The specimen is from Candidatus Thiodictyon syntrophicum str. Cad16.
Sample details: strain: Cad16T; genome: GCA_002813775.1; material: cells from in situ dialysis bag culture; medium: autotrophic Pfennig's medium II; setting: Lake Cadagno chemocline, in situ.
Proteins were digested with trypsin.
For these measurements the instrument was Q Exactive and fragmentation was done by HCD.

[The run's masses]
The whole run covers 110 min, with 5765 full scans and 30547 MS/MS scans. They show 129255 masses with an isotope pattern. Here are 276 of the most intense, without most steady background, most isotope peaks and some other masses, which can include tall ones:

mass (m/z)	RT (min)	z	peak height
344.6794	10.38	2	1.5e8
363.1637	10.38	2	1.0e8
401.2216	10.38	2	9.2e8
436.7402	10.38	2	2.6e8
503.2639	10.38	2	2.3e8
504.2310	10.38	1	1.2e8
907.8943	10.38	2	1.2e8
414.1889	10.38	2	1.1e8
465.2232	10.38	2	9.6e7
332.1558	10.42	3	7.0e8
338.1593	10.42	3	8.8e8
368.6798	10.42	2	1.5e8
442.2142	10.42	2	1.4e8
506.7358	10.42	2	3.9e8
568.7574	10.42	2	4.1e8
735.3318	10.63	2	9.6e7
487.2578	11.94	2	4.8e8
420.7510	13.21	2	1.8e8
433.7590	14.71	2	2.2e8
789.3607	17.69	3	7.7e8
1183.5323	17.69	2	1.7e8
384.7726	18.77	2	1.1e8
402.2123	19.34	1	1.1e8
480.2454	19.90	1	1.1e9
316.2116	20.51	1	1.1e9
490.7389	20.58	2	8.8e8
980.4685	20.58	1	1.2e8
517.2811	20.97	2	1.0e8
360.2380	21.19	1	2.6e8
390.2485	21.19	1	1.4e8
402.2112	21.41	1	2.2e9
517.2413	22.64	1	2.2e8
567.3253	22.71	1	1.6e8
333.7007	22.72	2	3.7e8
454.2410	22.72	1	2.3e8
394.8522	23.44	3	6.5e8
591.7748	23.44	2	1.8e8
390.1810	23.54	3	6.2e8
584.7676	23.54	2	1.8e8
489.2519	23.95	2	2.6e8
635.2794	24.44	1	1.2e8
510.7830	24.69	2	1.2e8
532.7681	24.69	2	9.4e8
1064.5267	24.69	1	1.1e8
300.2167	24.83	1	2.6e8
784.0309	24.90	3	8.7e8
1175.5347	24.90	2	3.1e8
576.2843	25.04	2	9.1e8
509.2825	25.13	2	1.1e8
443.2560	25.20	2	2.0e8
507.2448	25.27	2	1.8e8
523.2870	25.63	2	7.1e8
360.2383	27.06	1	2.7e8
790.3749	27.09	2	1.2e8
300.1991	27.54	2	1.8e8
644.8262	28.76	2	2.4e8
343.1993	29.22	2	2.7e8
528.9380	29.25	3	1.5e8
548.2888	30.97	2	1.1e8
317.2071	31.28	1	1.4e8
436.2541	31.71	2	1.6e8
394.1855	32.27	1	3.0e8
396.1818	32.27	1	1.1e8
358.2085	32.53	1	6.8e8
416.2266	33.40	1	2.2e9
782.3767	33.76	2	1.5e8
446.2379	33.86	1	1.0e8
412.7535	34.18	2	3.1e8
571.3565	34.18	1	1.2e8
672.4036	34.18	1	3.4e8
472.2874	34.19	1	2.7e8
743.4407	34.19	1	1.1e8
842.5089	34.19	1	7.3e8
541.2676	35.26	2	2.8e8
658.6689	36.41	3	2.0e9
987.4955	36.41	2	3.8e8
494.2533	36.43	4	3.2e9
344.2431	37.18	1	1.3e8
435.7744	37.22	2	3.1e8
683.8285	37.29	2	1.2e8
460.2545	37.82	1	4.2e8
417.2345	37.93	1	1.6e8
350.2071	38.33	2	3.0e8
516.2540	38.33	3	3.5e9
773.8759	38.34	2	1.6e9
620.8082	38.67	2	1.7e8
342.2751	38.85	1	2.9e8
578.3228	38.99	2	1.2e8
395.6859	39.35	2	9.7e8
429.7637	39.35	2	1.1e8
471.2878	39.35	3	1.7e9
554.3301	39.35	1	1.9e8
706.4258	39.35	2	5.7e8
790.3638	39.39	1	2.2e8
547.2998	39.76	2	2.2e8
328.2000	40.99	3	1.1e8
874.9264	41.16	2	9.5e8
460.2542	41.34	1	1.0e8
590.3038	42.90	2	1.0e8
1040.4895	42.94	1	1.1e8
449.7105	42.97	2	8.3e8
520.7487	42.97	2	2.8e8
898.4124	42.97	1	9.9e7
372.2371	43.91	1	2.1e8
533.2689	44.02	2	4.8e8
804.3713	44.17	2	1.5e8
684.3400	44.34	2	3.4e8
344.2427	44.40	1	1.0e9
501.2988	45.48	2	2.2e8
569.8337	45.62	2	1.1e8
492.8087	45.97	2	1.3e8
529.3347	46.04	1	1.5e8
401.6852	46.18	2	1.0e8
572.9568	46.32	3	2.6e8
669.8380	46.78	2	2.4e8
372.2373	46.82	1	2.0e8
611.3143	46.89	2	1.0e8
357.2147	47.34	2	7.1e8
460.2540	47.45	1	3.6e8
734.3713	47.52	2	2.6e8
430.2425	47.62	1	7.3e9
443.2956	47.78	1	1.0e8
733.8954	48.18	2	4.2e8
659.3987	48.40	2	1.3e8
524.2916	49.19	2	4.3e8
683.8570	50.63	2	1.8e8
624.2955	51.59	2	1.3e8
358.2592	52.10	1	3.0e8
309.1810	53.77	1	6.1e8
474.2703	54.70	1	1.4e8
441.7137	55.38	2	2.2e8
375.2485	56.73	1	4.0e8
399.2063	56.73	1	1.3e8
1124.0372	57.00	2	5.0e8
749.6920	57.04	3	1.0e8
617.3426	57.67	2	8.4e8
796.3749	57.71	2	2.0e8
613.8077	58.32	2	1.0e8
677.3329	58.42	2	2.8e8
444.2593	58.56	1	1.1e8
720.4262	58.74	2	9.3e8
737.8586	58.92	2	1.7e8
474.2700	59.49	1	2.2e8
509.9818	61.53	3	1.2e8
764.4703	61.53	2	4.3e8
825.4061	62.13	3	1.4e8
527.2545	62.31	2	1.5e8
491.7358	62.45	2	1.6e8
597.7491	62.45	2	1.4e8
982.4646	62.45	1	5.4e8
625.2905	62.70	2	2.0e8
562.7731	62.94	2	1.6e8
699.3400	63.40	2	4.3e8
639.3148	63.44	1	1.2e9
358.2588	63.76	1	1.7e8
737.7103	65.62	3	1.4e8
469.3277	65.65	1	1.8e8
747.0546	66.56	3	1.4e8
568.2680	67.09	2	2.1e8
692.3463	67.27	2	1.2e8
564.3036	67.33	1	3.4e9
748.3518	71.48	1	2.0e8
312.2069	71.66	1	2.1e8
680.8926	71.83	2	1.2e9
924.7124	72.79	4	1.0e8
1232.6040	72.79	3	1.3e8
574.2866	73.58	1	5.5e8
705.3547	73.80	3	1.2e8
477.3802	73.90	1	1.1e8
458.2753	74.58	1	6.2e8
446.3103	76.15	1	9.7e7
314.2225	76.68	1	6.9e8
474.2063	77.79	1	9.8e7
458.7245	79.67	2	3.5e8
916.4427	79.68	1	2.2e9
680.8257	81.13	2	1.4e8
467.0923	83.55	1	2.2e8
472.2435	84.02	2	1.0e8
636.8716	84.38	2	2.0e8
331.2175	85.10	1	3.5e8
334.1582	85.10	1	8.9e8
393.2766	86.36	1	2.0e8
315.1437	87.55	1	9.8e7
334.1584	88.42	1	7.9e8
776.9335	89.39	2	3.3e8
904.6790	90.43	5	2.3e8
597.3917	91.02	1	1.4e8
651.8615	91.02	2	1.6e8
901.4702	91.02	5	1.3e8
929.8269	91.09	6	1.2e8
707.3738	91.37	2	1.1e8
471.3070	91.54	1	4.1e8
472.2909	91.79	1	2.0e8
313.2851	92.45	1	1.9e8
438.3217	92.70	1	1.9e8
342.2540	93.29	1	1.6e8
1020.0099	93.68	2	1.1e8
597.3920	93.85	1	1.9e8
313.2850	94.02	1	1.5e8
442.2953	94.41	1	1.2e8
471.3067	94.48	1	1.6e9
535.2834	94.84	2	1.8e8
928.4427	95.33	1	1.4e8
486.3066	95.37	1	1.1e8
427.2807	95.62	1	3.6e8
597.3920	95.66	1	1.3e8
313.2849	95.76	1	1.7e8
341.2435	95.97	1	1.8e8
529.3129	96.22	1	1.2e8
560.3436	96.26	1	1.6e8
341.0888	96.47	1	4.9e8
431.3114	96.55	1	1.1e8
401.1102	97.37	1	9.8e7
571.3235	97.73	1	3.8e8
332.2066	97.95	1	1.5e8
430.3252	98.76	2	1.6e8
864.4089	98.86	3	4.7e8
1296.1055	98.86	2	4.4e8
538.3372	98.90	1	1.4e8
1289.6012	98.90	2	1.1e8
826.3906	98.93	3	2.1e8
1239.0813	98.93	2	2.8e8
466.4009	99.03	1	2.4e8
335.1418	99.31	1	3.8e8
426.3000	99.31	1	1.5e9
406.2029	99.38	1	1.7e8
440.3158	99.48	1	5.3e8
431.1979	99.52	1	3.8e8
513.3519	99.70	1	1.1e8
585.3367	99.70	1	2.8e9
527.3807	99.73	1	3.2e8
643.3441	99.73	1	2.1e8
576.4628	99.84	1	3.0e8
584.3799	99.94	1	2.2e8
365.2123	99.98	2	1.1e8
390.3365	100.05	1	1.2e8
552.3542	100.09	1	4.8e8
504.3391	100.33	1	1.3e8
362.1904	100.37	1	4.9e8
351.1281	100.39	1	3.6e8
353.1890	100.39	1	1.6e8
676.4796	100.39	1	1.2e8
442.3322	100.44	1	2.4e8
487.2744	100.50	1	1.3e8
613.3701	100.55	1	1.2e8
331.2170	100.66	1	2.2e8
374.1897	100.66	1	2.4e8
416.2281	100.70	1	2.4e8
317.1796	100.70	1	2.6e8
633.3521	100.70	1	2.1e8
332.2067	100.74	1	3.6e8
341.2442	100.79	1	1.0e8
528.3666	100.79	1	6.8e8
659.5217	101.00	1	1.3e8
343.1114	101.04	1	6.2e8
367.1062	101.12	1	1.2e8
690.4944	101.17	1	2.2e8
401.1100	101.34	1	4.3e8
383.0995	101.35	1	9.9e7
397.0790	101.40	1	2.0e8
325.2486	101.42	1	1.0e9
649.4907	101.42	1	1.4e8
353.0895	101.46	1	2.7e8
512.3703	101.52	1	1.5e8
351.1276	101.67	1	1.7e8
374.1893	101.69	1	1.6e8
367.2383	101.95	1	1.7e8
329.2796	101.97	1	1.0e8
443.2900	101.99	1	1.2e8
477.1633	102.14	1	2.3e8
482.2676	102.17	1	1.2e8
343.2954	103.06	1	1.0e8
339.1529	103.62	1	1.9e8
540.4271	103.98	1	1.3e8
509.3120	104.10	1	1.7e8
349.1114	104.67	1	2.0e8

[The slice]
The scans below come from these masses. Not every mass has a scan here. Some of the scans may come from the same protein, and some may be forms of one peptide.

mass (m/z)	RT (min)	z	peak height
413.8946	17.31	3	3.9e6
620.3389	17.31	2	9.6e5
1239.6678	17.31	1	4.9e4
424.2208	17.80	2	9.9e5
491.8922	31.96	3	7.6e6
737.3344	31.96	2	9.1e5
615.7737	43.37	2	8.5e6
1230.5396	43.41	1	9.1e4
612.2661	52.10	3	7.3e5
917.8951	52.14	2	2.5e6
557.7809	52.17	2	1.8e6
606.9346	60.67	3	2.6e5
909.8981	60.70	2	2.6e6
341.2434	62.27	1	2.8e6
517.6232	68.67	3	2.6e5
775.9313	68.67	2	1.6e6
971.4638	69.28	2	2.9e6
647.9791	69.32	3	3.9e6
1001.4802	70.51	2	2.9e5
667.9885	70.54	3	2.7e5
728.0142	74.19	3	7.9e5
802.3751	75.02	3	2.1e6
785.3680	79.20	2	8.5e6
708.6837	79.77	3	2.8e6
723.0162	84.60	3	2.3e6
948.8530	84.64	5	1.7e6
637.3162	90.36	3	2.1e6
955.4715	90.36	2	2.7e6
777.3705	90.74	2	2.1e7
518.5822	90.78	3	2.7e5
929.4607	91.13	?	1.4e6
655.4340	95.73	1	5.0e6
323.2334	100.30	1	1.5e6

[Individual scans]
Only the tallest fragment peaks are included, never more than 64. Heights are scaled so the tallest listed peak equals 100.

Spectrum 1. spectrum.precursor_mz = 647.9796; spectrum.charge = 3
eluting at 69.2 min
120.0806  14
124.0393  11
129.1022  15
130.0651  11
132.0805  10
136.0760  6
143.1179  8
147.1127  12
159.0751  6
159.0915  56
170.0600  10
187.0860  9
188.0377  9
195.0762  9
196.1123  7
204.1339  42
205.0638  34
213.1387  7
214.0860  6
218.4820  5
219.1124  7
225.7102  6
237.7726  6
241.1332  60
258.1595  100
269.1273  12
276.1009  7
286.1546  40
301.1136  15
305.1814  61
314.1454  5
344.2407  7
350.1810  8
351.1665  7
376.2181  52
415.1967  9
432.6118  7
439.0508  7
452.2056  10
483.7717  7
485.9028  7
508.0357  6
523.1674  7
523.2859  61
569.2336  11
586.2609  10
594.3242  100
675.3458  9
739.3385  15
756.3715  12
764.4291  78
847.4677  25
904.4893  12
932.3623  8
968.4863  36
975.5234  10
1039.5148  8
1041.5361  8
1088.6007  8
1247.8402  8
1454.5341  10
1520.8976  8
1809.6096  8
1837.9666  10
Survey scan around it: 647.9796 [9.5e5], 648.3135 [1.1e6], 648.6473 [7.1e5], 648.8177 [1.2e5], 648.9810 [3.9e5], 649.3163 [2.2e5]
Assigned peaks:
mz,ion
120.0806,imm(F)
129.1022,y1-H2O
147.1127,y1
159.0751,int(TG)
159.0915,imm(W)
204.1339,y2
205.0638,int(GM[Oxidation])
219.1124,int(AF)
258.1595,a2
276.1009,int(GM[Oxidation]A)
286.1546,b2
301.1136,int(ENG)
305.1814,y3
376.2181,y4
415.1967,b3
523.2859,y5
569.2336,b5-NH3
586.2609,b5
594.3242,y6
739.3385,b7-NH3
756.3715,b7
764.4291,y8
847.4677,y9-CH4SO
904.4893,y10-CH4SO
968.4863,y10
975.5234,y11-CH4SO
1039.5148,y11
Putative IDs: {"WVENGIGM[Oxidation]AGM[Oxidation]GIAFATGK": "very high, 99%"}
Protein: SCP-2 sterol transfer family protein (THSYN_06835, A0A2K8U521, Candidatus Thiodictyon)

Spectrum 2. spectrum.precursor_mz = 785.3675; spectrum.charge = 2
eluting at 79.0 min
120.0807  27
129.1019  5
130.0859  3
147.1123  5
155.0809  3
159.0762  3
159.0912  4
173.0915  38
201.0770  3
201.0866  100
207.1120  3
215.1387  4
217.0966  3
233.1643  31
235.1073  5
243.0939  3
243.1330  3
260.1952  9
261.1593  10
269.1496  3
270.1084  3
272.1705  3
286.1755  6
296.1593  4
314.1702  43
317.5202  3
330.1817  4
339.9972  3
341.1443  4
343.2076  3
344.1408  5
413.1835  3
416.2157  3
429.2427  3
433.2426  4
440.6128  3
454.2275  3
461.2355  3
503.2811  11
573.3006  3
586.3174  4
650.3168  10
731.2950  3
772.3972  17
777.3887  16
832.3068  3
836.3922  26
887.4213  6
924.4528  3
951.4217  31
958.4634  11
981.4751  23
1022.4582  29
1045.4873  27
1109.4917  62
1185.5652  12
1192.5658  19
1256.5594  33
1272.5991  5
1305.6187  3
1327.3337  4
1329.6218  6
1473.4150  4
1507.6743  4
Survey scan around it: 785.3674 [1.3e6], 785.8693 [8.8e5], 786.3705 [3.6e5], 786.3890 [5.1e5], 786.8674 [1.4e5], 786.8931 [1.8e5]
Assigned peaks:
mz,ion
120.0807,imm(F)
129.1019,y1-H2O
130.0859,y1-NH3
147.1123,y1
159.0762,int(SA)
159.0912,imm(W)
173.0915,a2
201.0866,b2
207.1120,int(FS-CO)
215.1387,int(EL-CO)
217.0966,int(FS-H2O)
233.1643,int(LF-CO)
235.1073,int(FS)
243.1330,int(EL)
260.1952,y2
261.1593,int(LF)
286.1755,a3
296.1593,b3-H2O
314.1702,b3
433.2426,a4
461.2355,b4
503.2811,y4
586.3174,y5-CH4SO
650.3168,y5
772.3972,y6-CH4SO
836.3922,y6
887.4213,y7-CH4SO
951.4217,y7
958.4634,y8-CH4SO
1022.4582,y8
1045.4873,y9-CH4SO
1109.4917,y9
1192.5658,y10-CH4SO
1256.5594,y10
Putative IDs: {"AELFSADWM[Oxidation]NELK": "very high, 99%"}
Protein: SCP-2 sterol transfer family protein (THSYN_06835, A0A2K8U521, Candidatus Thiodictyon)
Further peaks fit a co-eluting peptide: AGLGSGFGFGFTEAPR (2+), giving y2 272.1705, y3 343.2076, y5 573.3006, y7 777.3887, y8 924.4528, y9 981.4751, y11 1185.5652, y12 1272.5991, y13 1329.6218

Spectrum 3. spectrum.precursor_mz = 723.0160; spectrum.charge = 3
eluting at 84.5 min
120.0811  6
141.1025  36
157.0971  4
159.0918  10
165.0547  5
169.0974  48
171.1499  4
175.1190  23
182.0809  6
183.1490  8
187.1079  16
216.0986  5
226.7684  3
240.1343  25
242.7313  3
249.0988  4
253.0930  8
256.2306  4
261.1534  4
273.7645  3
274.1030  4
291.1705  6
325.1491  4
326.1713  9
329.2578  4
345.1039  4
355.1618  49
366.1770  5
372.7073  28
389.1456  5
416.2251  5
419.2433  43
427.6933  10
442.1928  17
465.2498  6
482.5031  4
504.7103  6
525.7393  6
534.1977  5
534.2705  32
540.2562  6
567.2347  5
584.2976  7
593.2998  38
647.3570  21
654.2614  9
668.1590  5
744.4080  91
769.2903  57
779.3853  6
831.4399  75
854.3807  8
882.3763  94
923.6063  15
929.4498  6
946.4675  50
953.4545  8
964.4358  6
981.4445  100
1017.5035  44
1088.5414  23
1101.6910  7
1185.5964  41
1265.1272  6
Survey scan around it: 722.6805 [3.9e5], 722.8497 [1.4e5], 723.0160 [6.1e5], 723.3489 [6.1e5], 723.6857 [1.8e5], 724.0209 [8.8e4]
Assigned peaks:
mz,ion
141.1025,int(PA-CO)
159.0918,imm(W)
169.0974,int(PA)
175.1190,y1
240.1343,int(PAA)
253.0930,int(HD)
274.1030,int(ADS)
326.1713,int(PLD)
355.1618,int(PAAD)
366.1770,int(HDI)
372.7073,y6^2
389.1456,b3
416.2251,y7^2
419.2433,y3
442.1928,int(PAADS)
534.2705,y4
567.2347,int(DWQH)
584.2976,y11-H2O^2
593.2998,y11^2
647.3570,y5
654.2614,b5
744.4080,y6
769.2903,b6
831.4399,y7
854.3807,a7
882.3763,b7
946.4675,y8
953.4545,a8
981.4445,b8
1017.5035,y9
1088.5414,y10
1185.5964,y11
Putative IDs: {"SDWQHDIVPAADSPLDMIR with an M+1 precursor": "very high, 99%"}
Protein: Nucleoid-structuring protein H-NS (THSYN_10955, A0A2K8U7M2, Candidatus Thiodictyon)

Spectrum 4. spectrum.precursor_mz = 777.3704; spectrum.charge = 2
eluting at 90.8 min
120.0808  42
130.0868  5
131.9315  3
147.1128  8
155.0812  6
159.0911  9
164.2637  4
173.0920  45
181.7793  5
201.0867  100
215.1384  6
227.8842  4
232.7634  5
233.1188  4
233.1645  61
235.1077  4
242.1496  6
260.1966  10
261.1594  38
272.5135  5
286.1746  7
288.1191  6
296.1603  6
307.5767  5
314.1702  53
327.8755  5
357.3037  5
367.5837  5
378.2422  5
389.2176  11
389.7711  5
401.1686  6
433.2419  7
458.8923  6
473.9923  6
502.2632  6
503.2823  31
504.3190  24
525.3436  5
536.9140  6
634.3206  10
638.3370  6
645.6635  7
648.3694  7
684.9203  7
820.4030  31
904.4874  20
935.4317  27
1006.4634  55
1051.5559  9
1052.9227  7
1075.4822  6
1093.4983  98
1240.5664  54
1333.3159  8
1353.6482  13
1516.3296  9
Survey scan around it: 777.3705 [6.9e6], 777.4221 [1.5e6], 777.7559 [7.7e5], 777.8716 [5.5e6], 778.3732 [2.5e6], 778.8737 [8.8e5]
Against scan 2, this peptide measures about 15.99 Da lighter. Recurring here: scan 2's b2, b3, y1, y2 and y4. Moved by the same mass: that scan's y5 to 634.3206, y6 to 820.4030, y7 to 935.4317, y8 to 1006.4634, y9 to 1093.4983.
Assigned peaks:
mz,ion
120.0808,imm(F)
130.0868,y1-NH3
147.1128,y1
159.0911,imm(W)
173.0920,a2
201.0867,b2
233.1645,int(LF-CO)
235.1077,int(FS)
260.1966,y2
261.1594,int(LF)
286.1746,a3
296.1603,b3-H2O
314.1702,b3
503.2823,y4
634.3206,y5
820.4030,y6
935.4317,y7
1006.4634,y8
1075.4822,y9-H2O
1093.4983,y9
1240.5664,y10
1353.6482,y11
Putative IDs: {"AELFSADWMNELK": "very high, 99%"}
Protein: SCP-2 sterol transfer family protein (THSYN_06835, A0A2K8U521, Candidatus Thiodictyon)

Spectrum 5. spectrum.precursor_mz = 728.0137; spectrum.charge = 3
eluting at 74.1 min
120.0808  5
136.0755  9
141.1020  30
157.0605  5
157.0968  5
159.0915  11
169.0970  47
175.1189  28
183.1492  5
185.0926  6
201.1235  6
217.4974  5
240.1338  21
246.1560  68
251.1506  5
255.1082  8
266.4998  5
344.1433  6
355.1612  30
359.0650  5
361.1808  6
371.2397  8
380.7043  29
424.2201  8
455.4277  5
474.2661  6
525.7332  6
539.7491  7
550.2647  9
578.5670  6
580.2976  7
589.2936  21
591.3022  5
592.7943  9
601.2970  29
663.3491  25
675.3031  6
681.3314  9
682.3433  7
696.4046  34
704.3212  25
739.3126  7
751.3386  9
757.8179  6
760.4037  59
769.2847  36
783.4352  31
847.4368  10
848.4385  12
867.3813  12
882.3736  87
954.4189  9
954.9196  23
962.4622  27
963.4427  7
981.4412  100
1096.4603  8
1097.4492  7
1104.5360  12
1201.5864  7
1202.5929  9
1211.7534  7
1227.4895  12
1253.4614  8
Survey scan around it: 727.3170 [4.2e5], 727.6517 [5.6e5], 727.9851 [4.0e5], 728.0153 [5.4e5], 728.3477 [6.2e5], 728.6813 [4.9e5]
Assigned peaks:
mz,ion
141.1020,int(PA-CO)
157.0968,int(SP-CO)
159.0915,imm(W)
169.0970,int(PA)
175.1189,y1
185.0926,int(SP)
240.1338,int(PAA)
355.1612,int(PAAD)
371.2397,y3-CH4SO
380.7043,y6^2
424.2201,y7^2
539.7491,b9^2
550.2647,y4
601.2970,y11^2
663.3491,y5
696.4046,y6-CH4SO
751.3386,b14-H2O^2
760.4037,y6
769.2847,b6
783.4352,y7-CH4SO
847.4368,y7
882.3736,b7
962.4622,y8
981.4412,b8
1104.5360,y10
1201.5864,y11
1202.5929,y11 13C
Putative IDs: {"SDWQHDIVPAADSPLDM[Oxidation]IR": "very high, 99%"}
Protein: Nucleoid-structuring protein H-NS (THSYN_10955, A0A2K8U7M2, Candidatus Thiodictyon)
Further peaks fit a co-eluting peptide: ASNPDFAHLMNDYDDLDAR (3+), giving y2 246.1560, y3 361.1808, y4 474.2661, y5 589.2936, y6 704.3212, y7 867.3813, y9 1096.4603, y10 1227.4895

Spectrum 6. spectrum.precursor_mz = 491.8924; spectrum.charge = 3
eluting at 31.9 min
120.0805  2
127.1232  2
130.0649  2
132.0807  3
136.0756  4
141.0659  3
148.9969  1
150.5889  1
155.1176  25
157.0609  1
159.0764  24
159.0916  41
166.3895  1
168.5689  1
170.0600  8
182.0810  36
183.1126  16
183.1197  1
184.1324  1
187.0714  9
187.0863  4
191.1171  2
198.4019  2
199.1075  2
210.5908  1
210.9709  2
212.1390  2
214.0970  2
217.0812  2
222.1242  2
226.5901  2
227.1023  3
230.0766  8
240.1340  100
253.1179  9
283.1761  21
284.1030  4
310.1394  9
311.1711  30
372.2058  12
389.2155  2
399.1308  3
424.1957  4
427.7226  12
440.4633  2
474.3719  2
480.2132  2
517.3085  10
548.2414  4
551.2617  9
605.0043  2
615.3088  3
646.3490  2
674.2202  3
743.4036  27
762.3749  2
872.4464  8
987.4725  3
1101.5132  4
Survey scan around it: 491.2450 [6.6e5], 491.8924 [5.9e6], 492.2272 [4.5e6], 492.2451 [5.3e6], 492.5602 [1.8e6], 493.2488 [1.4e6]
Assigned peaks:
mz,ion
159.0764,a2
159.0916,imm(W)
187.0714,b2
372.2058,y6^2
427.7226,y7-H2O^2
517.3085,y4
551.2617,y9^2
646.3490,y5
743.4036,y6
872.4464,y7
987.4725,y8
1101.5132,y9
Putative IDs: {"DAWNDEPEVRDK": "very high, 99%"}
Protein: SCP-2 sterol transfer family protein (THSYN_06835, A0A2K8U521, Candidatus Thiodictyon)

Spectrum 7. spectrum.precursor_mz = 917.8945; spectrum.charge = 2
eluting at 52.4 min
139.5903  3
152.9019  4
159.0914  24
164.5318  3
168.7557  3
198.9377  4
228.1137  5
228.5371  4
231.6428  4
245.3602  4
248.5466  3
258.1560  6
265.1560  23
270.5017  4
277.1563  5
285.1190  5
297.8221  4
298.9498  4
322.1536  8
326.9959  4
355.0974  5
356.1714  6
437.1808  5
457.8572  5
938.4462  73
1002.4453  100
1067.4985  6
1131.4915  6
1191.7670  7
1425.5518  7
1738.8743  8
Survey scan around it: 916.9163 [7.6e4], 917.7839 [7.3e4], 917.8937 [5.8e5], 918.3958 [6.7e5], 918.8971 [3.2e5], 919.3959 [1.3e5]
Assigned peaks:
mz,ion
159.0914,imm(W)
258.1560,y2-CH4SO
322.1536,y2
437.1808,y3
938.4462,y8-CH4SO
1002.4453,y8
1131.4915,y9
Putative IDs: {"AGSWSNTEPPANWDM[Oxidation]R": "high, 90%"}
Protein: SCP-2 sterol transfer family protein (THSYN_06835, A0A2K8U521, Candidatus Thiodictyon)

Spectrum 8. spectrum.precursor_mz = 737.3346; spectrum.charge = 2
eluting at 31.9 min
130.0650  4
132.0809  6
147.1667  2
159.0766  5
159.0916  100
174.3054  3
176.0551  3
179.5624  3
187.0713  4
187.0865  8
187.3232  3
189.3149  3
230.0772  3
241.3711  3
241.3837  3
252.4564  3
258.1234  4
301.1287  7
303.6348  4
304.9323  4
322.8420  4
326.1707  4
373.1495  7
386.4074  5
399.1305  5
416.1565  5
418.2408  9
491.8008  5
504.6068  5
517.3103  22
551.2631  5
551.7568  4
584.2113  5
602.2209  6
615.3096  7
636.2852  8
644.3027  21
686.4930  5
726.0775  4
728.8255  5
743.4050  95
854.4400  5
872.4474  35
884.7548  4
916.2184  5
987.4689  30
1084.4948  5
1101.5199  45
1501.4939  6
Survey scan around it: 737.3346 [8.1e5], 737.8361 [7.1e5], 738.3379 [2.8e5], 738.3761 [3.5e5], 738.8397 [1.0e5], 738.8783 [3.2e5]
Same neutral mass as scan 6, in a different charge state and at about the same time. Recurring here: that scan's b2, y4, y6, y7, y8, y9 and y9^2.
Assigned peaks:
mz,ion
159.0766,a2
159.0916,imm(W)
187.0713,b2
230.0772,int(ND)
258.1234,int(AW)
301.1287,int(WN)
326.1707,int(PEV)
373.1495,b3
416.1565,int(WND)
418.2408,y3
517.3103,y4
551.2631,y9^2
584.2113,b5-H2O
602.2209,b5
644.3027,y10^2
728.8255,precursor-NH3^2
743.4050,y6
854.4400,y7-H2O
872.4474,y7
987.4689,y8
1084.4948,y9-NH3
1101.5199,y9
Putative IDs: {"DAWNDEPEVRDK": "very high, 99%"}
Protein: SCP-2 sterol transfer family protein (THSYN_06835, A0A2K8U521, Candidatus Thiodictyon)

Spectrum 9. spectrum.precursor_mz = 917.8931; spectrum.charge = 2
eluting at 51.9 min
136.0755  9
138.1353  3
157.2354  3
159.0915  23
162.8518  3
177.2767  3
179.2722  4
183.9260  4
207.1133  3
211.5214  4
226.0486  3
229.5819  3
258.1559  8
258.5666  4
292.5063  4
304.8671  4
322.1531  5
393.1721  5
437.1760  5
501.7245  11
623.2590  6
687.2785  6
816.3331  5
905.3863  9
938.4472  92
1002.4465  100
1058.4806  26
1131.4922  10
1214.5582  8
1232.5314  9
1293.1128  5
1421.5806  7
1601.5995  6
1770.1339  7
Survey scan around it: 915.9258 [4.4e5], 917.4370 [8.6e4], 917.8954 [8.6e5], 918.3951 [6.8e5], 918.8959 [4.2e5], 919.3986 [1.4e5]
Same precursor as scan 7. Recurring here: that scan's y2, y3, y8 and y9.
Assigned peaks:
mz,ion
159.0915,imm(W)
258.1559,y2-CH4SO
322.1531,y2
437.1760,y3
501.7245,y8^2
623.2590,y4
687.2785,b7-NH3
905.3863,y7
938.4472,y8-CH4SO
1002.4465,y8
1131.4922,y9
1232.5314,y10
Putative IDs: {"AGSWSNTEPPANWDM[Oxidation]R": "high, 90%"}
Protein: SCP-2 sterol transfer family protein (THSYN_06835, A0A2K8U521, Candidatus Thiodictyon)

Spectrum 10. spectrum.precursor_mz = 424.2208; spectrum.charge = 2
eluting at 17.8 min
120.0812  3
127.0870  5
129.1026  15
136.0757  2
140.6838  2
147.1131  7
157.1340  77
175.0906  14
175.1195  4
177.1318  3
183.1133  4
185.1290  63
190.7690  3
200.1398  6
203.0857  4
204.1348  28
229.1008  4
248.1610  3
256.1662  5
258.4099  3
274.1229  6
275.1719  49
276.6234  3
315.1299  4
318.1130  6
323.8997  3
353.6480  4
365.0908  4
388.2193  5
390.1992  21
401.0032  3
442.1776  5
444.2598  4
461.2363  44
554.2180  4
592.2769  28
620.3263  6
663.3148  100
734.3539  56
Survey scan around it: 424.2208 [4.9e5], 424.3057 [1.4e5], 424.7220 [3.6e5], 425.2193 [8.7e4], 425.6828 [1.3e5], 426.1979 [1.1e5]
Assigned peaks:
mz,ion
129.1026,y1-H2O
147.1131,y1
157.1340,a2
175.0906,int(AM-CO)
185.1290,b2
203.0857,int(AM)
204.1348,y2
256.1662,b3
274.1229,int(AAM)
275.1719,y3
315.1299,int(ADAG)
318.1130,int(MAD)
390.1992,y4
461.2363,y5
592.2769,y6
663.3148,y7
734.3539,y8
Putative IDs: {"LAAMADAGK": "very high, 99%"}
Protein: Nucleoid-structuring protein H-NS (THSYN_10955, A0A2K8U7M2, Candidatus Thiodictyon)

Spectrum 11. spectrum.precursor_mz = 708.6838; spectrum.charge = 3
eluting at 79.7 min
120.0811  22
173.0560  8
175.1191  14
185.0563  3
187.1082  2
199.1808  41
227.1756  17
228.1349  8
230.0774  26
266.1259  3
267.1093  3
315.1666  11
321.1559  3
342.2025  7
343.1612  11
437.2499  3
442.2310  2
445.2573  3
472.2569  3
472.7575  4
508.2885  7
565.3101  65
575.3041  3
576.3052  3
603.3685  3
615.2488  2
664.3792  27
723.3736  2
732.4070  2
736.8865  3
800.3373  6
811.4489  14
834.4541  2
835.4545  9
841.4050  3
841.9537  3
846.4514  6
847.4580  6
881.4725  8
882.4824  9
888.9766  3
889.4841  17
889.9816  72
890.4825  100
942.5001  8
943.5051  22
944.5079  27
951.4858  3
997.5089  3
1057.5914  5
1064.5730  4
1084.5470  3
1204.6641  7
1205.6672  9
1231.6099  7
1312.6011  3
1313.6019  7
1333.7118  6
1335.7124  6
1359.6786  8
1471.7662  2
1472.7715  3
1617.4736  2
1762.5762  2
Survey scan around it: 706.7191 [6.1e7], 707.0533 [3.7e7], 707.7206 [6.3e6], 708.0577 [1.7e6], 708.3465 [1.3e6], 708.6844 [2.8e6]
Assigned peaks:
mz,ion
120.0811,imm(F)
173.0560,b2
175.1191,y1
228.1349,int(GGL)
230.0774,b3
315.1666,a4
321.1559,y2-NH3
343.1612,b4
437.2499,y3
442.2310,b5
508.2885,y4
565.3101,y5
664.3792,y6
811.4489,y7
841.4050,y15^2
882.4824,y8
997.5089,y9
1084.5470,y10
1231.6099,y11
1312.6011,b13
1313.6019,b13 13C
1359.6786,y12
Putative IDs: {"DGGLVNAHQFSDAFVGAVYR with an M+1 precursor": "very high, 99%"}
Protein: Nucleoid-structuring protein H-NS (THSYN_10955, A0A2K8U7M2, Candidatus Thiodictyon)

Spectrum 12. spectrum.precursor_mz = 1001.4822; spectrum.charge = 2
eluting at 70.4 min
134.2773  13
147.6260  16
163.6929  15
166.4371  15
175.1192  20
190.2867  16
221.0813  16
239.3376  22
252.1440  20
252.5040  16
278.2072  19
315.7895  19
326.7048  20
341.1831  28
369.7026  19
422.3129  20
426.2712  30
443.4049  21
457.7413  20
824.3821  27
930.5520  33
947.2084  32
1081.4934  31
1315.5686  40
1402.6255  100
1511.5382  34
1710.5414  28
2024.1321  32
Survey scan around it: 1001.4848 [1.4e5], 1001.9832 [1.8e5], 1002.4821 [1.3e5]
Assigned peaks:
mz,ion
175.1192,y1
341.1831,b4-H2O
1081.4934,y9
1402.6255,y12
Putative IDs: {"GLTSLQSSFEQTTFNADR": "high, 90%"}
Protein: Outer-membrane lipoprotein carrier protein (lolA, A0A2K8UGR1, Candidatus Thiodictyon)

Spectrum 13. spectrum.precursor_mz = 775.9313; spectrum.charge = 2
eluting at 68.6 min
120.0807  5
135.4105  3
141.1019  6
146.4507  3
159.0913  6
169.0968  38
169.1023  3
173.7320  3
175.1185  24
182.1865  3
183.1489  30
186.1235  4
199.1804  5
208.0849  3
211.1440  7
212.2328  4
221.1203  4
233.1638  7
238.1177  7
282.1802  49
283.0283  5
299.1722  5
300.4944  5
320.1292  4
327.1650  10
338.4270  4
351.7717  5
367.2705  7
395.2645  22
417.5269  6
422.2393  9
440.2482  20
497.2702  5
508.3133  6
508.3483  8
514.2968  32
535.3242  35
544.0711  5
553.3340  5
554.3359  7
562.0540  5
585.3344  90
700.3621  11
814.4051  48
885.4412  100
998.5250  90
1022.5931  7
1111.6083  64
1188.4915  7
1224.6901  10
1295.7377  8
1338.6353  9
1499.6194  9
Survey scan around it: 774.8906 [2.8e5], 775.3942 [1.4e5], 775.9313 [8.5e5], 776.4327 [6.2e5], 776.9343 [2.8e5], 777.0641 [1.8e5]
Assigned peaks:
mz,ion
141.1019,int(PA-CO)
169.0968,int(PA)
175.1185,y1
183.1489,int(PI-CO)
211.1440,int(PI)
238.1177,b3-H2O
282.1802,int(PAL)
299.1722,a4
327.1650,b4
395.2645,int(PALL)
422.2393,b5-H2O
440.2482,b5
497.2702,y4-NH3
508.3483,int(PALLL)
514.2968,y4
535.3242,b6-H2O
553.3340,b6
585.3344,y5
700.3621,y6
814.4051,y7
885.4412,y8
998.5250,y9
1111.6083,y10
1224.6901,y11
1295.7377,y12
Putative IDs: {"GTPALLLANDAPIER": "very high, 99%"}
Protein: Outer-membrane lipoprotein carrier protein (lolA, A0A2K8UGR1, Candidatus Thiodictyon)

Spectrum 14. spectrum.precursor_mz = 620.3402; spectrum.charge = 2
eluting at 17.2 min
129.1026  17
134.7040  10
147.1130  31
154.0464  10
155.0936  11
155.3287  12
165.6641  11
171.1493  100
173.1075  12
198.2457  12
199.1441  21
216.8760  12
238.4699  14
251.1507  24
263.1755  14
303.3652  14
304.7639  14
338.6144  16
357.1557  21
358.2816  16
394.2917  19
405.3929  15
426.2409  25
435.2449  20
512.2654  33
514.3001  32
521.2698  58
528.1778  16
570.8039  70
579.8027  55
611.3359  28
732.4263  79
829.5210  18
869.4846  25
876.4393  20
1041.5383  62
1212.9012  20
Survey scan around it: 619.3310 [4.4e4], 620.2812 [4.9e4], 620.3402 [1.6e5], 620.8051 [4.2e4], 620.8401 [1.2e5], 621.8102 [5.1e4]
Assigned peaks:
mz,ion
129.1026,y1-H2O
147.1130,y1
171.1493,a2
199.1441,b2
426.2409,y9-H2O^2
435.2449,y9^2
512.2654,y11-H2O^2
521.2698,y11^2
570.8039,y12^2
611.3359,precursor-H2O^2
732.4263,y8
869.4846,y9
1041.5383,y11
Putative IDs: {"VVGDHTAAATGLK": "high, 90%"}
Protein: Nucleoid-structuring protein H-NS (THSYN_10955, A0A2K8U7M2, Candidatus Thiodictyon)

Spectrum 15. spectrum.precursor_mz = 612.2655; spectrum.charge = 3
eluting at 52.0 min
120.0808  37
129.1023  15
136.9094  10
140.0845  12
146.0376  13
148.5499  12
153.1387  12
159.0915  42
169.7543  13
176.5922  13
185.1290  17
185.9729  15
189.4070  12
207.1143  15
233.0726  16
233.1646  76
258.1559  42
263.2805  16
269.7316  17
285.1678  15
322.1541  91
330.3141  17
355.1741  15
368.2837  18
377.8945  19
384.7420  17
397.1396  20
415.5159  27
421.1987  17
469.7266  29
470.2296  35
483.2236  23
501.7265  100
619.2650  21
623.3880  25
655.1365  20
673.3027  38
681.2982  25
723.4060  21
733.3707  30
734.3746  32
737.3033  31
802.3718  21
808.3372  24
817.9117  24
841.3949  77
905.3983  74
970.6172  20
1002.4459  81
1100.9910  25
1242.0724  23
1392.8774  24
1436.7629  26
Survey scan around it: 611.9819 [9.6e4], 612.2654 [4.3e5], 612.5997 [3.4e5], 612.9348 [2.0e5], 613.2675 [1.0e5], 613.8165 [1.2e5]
The same neutral mass as scan 9, at another charge and at about the same time. The peaks in common include scan 9's y2, y7, y8 and y8^2.
Assigned peaks:
mz,ion
159.0915,imm(W)
258.1559,y2-CH4SO
322.1541,y2
469.7266,y8-CH4SO^2
501.7265,y8^2
673.3027,y5-CH4SO
681.2982,int(PPANWD)
737.3033,y5
808.3372,y6
841.3949,y7-CH4SO
905.3983,y7
1002.4459,y8
Putative IDs: {"AGSWSNTEPPANWDM[Oxidation]R": "high, 90%"}
Protein: SCP-2 sterol transfer family protein (THSYN_06835, A0A2K8U521, Candidatus Thiodictyon)

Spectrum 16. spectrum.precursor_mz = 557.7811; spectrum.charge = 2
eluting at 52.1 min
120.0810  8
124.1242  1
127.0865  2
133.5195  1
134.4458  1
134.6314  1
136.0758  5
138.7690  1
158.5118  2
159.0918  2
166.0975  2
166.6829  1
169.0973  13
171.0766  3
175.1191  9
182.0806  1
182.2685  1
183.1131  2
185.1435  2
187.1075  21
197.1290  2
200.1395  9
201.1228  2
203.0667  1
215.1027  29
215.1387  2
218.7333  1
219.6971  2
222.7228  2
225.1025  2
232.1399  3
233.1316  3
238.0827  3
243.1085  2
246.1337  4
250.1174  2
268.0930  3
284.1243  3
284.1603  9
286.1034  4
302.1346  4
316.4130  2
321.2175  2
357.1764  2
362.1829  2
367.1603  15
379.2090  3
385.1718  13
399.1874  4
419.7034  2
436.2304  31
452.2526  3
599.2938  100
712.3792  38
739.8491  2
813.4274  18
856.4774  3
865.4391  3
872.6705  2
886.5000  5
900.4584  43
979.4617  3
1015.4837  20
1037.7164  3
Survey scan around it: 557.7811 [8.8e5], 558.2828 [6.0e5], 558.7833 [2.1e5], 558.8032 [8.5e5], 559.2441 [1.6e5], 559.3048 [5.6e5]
Assigned peaks:
mz,ion
120.0810,imm(F)
136.0758,imm(Y)
175.1191,y1
187.1075,a2
197.1290,int(TI-H2O)
203.0667,int(DS)
215.1027,b2
215.1387,int(TI)
232.1399,y2
284.1243,b3-H2O
302.1346,b3
362.1829,y3-NH3
379.2090,y3
385.1718,b4-H2O
436.2304,y4
599.2938,y5
712.3792,y6
813.4274,y7
900.4584,y8
1015.4837,y9
Putative IDs: {"VDSTIYGFGR": "very high, 99%"}
Protein: Nucleoid-structuring protein H-NS (THSYN_10955, A0A2K8U7M2, Candidatus Thiodictyon)

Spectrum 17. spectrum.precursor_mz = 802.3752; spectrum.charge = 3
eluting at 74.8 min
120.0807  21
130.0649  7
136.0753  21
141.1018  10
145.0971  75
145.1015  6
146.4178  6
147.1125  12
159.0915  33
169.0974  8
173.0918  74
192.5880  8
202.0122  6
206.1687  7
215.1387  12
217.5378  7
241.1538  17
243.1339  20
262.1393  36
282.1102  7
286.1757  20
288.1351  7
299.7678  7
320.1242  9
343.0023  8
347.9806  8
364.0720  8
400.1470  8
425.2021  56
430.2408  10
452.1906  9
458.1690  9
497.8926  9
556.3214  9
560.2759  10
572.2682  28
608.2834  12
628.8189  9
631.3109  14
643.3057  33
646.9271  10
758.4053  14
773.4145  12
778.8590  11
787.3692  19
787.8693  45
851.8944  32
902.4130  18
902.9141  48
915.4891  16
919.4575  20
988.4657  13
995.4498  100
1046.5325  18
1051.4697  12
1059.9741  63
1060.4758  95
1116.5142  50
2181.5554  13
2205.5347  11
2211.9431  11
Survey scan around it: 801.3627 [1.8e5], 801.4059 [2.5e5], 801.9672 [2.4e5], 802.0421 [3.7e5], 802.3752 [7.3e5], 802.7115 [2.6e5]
Assigned peaks:
mz,ion
120.0807,imm(F)
136.0753,imm(Y)
145.0971,a2
147.1125,y1
159.0915,imm(W)
173.0918,b2
215.1387,int(IE-CO)
243.1339,int(IE)
262.1393,y2
286.1757,b3
288.1351,int(WT)
425.2021,y3
572.2682,y4
643.3057,y5
778.8590,y13-NH3^2
787.3692,y13^2
787.8693,y13^2 13C
851.8944,y14^2
902.4130,y15^2
902.9141,y15^2 13C
919.4575,y7
995.4498,y16^2
1059.9741,y17^2
1060.4758,y17^2 13C
1116.5142,y18^2
Putative IDs: {"TAIEWTEGPNRDDYLAFYDK with an M+1 precursor": "very high, 99%"}
Protein: Nucleoid-structuring protein H-NS (THSYN_10955, A0A2K8U7M2, Candidatus Thiodictyon)

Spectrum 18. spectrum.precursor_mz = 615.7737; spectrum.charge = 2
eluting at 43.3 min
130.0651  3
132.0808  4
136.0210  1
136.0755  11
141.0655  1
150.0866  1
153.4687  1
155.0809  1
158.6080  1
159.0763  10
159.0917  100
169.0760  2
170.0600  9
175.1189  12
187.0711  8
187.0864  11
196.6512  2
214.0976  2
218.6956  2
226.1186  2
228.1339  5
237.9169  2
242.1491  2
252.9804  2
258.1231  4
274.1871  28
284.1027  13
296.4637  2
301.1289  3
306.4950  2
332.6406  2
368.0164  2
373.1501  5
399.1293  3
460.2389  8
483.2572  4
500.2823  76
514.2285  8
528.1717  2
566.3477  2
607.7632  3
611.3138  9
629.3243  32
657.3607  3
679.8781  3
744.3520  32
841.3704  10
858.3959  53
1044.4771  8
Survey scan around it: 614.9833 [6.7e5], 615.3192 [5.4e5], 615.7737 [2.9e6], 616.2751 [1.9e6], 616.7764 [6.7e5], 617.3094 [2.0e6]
Compared with scan 8, the neutral mass is about 243.12 Da lighter. The peaks in common include that scan's b2 and b3. Moved by the same mass: scan 8's y3 to 175.1189 (y1 here), y4 to 274.1871 (y2 here), y6 to 500.2823 (y4 here), y7 to 629.3243 (y5 here), y8 to 744.3520 (y6 here).
Assigned peaks:
mz,ion
159.0763,a2
159.0917,imm(W)
175.1189,y1
187.0711,b2
258.1231,int(AW)
274.1871,y2
301.1289,int(WN)
373.1501,b3
483.2572,y4-NH3
500.2823,y4
514.2285,y8-NH3^2
611.3138,y5-H2O
629.3243,y5
744.3520,y6
841.3704,y7-NH3
858.3959,y7
1044.4771,y8
Putative IDs: {"DAWNDEPEVR": "very high, 99%"}
Protein: SCP-2 sterol transfer family protein (THSYN_06835, A0A2K8U521, Candidatus Thiodictyon)

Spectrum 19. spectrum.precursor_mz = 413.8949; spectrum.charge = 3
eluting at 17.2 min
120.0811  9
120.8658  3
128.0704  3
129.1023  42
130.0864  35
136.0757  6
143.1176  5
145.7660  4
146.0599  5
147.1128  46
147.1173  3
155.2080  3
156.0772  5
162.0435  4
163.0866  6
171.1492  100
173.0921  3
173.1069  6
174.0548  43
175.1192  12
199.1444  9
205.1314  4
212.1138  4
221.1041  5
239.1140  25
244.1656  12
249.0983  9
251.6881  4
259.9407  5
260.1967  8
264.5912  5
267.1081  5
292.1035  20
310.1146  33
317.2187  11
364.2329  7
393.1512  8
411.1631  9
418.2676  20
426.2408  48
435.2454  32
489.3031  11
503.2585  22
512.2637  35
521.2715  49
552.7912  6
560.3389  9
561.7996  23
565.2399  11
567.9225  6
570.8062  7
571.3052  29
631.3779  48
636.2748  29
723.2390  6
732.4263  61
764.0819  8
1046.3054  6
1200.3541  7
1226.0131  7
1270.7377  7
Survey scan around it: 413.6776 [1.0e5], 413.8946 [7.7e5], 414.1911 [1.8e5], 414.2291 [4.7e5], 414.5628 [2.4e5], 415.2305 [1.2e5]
Same neutral mass as scan 14, at another charge and at about the same time. Recurring here: that scan's b2, y1, y8, y9^2, y11^2 and y12^2.
Assigned peaks:
mz,ion
129.1023,y1-H2O
130.0864,y1-NH3
147.1128,y1
171.1492,a2
173.0921,int(TA)
199.1444,b2
221.1041,int(HT-H2O)
239.1140,int(HT)
260.1967,y2
310.1146,int(GDH)
317.2187,y3
411.1631,int(GDHT)
418.2676,y4
426.2408,y9-H2O^2
435.2454,y9^2
489.3031,y5
512.2637,y11-H2O^2
521.2715,y11^2
560.3389,y6
561.7996,y12-H2O^2
570.8062,y12^2
631.3779,y7
732.4263,y8
Putative IDs: {"VVGDHTAAATGLK": "very high, 99%"}
Protein: Nucleoid-structuring protein H-NS (THSYN_10955, A0A2K8U7M2, Candidatus Thiodictyon)

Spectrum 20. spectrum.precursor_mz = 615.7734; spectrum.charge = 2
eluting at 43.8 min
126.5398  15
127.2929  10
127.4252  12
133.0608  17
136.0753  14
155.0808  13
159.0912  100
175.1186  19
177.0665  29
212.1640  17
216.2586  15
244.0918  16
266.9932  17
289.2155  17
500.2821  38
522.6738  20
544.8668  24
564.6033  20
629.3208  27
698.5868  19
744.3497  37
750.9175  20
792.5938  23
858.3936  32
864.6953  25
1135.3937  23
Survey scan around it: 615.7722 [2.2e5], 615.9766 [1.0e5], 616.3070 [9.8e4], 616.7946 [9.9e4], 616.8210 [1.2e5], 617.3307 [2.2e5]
The same precursor as scan 18. Recurring here: scan 18's y1, y4, y5, y6 and y7.
Assigned peaks:
mz,ion
159.0912,imm(W)
175.1186,y1
500.2821,y4
629.3208,y5
744.3497,y6
858.3936,y7
Putative IDs: {"DAWNDEPEVR": "very high, 99%"}
Protein: SCP-2 sterol transfer family protein (THSYN_06835, A0A2K8U521, Candidatus Thiodictyon)

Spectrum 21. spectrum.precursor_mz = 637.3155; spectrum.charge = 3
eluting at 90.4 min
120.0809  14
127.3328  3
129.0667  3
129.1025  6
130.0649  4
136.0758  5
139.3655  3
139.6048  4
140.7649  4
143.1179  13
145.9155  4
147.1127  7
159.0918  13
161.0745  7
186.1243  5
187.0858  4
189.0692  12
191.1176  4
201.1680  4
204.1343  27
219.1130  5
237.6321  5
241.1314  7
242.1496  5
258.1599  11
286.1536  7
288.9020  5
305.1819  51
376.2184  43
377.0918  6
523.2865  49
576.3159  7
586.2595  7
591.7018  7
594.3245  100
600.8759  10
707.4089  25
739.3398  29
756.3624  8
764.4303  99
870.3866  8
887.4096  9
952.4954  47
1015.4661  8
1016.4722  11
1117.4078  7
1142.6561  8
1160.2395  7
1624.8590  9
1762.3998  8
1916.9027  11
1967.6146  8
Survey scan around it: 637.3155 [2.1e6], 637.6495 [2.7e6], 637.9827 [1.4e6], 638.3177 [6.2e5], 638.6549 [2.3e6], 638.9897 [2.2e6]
Compared with scan 1, this peptide measures about 31.99 Da lighter. Recurring here: that scan's b7, y1, y2, y3, y4, y5, y6 and y8.
Assigned peaks:
mz,ion
120.0809,imm(F)
129.0667,int(AG)
129.1025,y1-H2O
147.1127,y1
159.0918,imm(W)
161.0745,int(GM-CO)
186.1243,y2-H2O
189.0692,int(GM)
191.1176,int(AF-CO)
204.1343,y2
219.1130,int(AF)
242.1496,int(GIA)
258.1599,a2
286.1536,b2
305.1819,y3
376.2184,y4
523.2865,y5
576.3159,y6-H2O
586.2595,b5
594.3245,y6
707.4089,y7
739.3398,b7-NH3
756.3624,b7
764.4303,y8
870.3866,b8-NH3
887.4096,b8
952.4954,y10
1015.4661,b10
Putative IDs: {"WVENGIGMAGMGIAFATGK": "very high, 99%"}
Protein: SCP-2 sterol transfer family protein (THSYN_06835, A0A2K8U521, Candidatus Thiodictyon)

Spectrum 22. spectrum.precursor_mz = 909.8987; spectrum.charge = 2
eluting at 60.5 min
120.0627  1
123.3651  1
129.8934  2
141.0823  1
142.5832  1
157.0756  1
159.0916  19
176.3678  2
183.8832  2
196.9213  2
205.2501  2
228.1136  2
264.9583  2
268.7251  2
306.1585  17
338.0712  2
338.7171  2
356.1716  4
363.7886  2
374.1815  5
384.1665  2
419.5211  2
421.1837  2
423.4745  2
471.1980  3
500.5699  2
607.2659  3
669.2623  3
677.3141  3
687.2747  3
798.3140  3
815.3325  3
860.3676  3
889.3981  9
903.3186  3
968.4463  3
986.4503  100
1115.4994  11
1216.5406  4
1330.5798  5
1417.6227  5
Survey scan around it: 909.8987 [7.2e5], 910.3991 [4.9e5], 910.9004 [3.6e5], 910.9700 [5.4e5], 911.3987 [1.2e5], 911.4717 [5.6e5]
Relative to scan 9, this peptide measures about 15.99 Da lighter. Moved by the same mass: that scan's y2 to 306.1585, y3 to 421.1837, y4 to 607.2659, y7 to 889.3981, y8 to 986.4503.
Assigned peaks:
mz,ion
159.0916,imm(W)
306.1585,y2
384.1665,b4-H2O
421.1837,y3
471.1980,b5-H2O
607.2659,y4
687.2747,b7-NH3
815.3325,b8-H2O
889.3981,y7
968.4463,y8-H2O
986.4503,y8
1115.4994,y9
1216.5406,y10
1330.5798,y11
1417.6227,y12
Putative IDs: {"AGSWSNTEPPANWDMR": "very high, 99%"}
Protein: SCP-2 sterol transfer family protein (THSYN_06835, A0A2K8U521, Candidatus Thiodictyon)

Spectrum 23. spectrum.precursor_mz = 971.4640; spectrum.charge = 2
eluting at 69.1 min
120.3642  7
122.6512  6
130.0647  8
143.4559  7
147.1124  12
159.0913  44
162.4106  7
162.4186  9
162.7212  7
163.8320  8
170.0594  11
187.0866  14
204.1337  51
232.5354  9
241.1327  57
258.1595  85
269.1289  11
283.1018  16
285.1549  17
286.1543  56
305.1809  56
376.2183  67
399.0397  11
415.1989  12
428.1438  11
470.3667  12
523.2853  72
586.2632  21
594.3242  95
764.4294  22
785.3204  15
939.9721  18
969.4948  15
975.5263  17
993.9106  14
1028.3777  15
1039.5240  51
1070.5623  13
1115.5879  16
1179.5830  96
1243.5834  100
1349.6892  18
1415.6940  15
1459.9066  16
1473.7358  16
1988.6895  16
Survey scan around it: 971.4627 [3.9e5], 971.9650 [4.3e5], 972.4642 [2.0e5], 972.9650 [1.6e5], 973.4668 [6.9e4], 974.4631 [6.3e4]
Same neutral mass as scan 1, in a different charge state and at about the same time. Recurring here: scan 1's y1, y2, y3, y4, y5, y6, y8 and y11.
Assigned peaks:
mz,ion
147.1124,y1
159.0913,imm(W)
204.1337,y2
258.1595,a2
285.1549,int(NGI)
286.1543,b2
305.1809,y3
376.2183,y4
415.1989,b3
523.2853,y5
586.2632,b5
594.3242,y6
764.4294,y8
975.5263,y11-CH4SO
1039.5240,y11
1179.5830,y13-CH4SO
1243.5834,y13
1349.6892,y15-CH4SO
Putative IDs: {"WVENGIGM[Oxidation]AGM[Oxidation]GIAFATGK": "very high, 99%"}
Protein: SCP-2 sterol transfer family protein (THSYN_06835, A0A2K8U521, Candidatus Thiodictyon)

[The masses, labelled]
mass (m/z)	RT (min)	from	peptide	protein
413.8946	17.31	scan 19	VVGDHTAAATGLK	Nucleoid-structuring protein H-NS (A0A2K8U7M2)
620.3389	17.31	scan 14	VVGDHTAAATGLK	Nucleoid-structuring protein H-NS (A0A2K8U7M2)
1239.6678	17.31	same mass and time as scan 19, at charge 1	VVGDHTAAATGLK	Nucleoid-structuring protein H-NS (A0A2K8U7M2)
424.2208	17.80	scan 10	LAAMADAGK	Nucleoid-structuring protein H-NS (A0A2K8U7M2)
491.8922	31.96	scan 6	DAWNDEPEVRDK	SCP-2 sterol transfer family protein (A0A2K8U521)
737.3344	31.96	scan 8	DAWNDEPEVRDK	SCP-2 sterol transfer family protein (A0A2K8U521)
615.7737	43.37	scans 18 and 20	DAWNDEPEVR	SCP-2 sterol transfer family protein (A0A2K8U521)
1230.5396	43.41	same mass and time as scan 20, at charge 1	DAWNDEPEVR	SCP-2 sterol transfer family protein (A0A2K8U521)
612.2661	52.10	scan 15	AGSWSNTEPPANWDM[Oxidation]R	SCP-2 sterol transfer family protein (A0A2K8U521)
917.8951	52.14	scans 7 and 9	AGSWSNTEPPANWDM[Oxidation]R	SCP-2 sterol transfer family protein (A0A2K8U521)
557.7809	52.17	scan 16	VDSTIYGFGR	Nucleoid-structuring protein H-NS (A0A2K8U7M2)
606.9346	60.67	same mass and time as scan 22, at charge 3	AGSWSNTEPPANWDMR	SCP-2 sterol transfer family protein (A0A2K8U521)
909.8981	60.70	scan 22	AGSWSNTEPPANWDMR	SCP-2 sterol transfer family protein (A0A2K8U521)
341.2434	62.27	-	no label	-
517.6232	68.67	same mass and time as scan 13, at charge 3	GTPALLLANDAPIER	lolA
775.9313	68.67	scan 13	GTPALLLANDAPIER	lolA
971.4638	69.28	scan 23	WVENGIGM[Oxidation]AGM[Oxidation]GIAFATGK	SCP-2 sterol transfer family protein (A0A2K8U521)
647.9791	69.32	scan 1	WVENGIGM[Oxidation]AGM[Oxidation]GIAFATGK	SCP-2 sterol transfer family protein (A0A2K8U521)
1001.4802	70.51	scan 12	GLTSLQSSFEQTTFNADR	lolA
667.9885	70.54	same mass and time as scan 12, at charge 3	GLTSLQSSFEQTTFNADR	lolA
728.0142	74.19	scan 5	SDWQHDIVPAADSPLDM[Oxidation]IR	Nucleoid-structuring protein H-NS (A0A2K8U7M2)
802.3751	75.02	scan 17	TAIEWTEGPNRDDYLAFYDK with an M+1 precursor	Nucleoid-structuring protein H-NS (A0A2K8U7M2)
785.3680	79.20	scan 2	AELFSADWM[Oxidation]NELK	SCP-2 sterol transfer family protein (A0A2K8U521)
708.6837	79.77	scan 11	DGGLVNAHQFSDAFVGAVYR with an M+1 precursor	Nucleoid-structuring protein H-NS (A0A2K8U7M2)
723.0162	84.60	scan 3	SDWQHDIVPAADSPLDMIR with an M+1 precursor	Nucleoid-structuring protein H-NS (A0A2K8U7M2)
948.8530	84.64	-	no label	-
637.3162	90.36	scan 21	WVENGIGMAGMGIAFATGK	SCP-2 sterol transfer family protein (A0A2K8U521)
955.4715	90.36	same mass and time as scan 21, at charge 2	WVENGIGMAGMGIAFATGK	SCP-2 sterol transfer family protein (A0A2K8U521)
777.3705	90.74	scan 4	AELFSADWMNELK	SCP-2 sterol transfer family protein (A0A2K8U521)
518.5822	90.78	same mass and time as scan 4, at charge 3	AELFSADWMNELK	SCP-2 sterol transfer family protein (A0A2K8U521)
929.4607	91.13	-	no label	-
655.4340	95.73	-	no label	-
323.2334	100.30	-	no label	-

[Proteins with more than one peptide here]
- Scans 1, 2, 4, 6, 7, 8, 9, 15, 18, 20, 21, 22 and 23: 5 peptides of SCP-2 sterol transfer family protein (THSYN_06835, A0A2K8U521, Candidatus Thiodictyon). These scans cover residues 2-26, 60-75 and 84-102 of its 139 residues.
- Scans 3, 5, 10, 11, 14, 16, 17 and 19: 6 peptides of Nucleoid-structuring protein H-NS (THSYN_10955, A0A2K8U7M2, Candidatus Thiodictyon). These scans cover residues 23-42, 82-122, 235-244 and 303-322 of its 327 residues.
- Scans 12 and 13: 2 peptides of Outer-membrane lipoprotein carrier protein (lolA, A0A2K8UGR1, Candidatus Thiodictyon). These scans cover residues 50-67 and 125-139 of its 223 residues.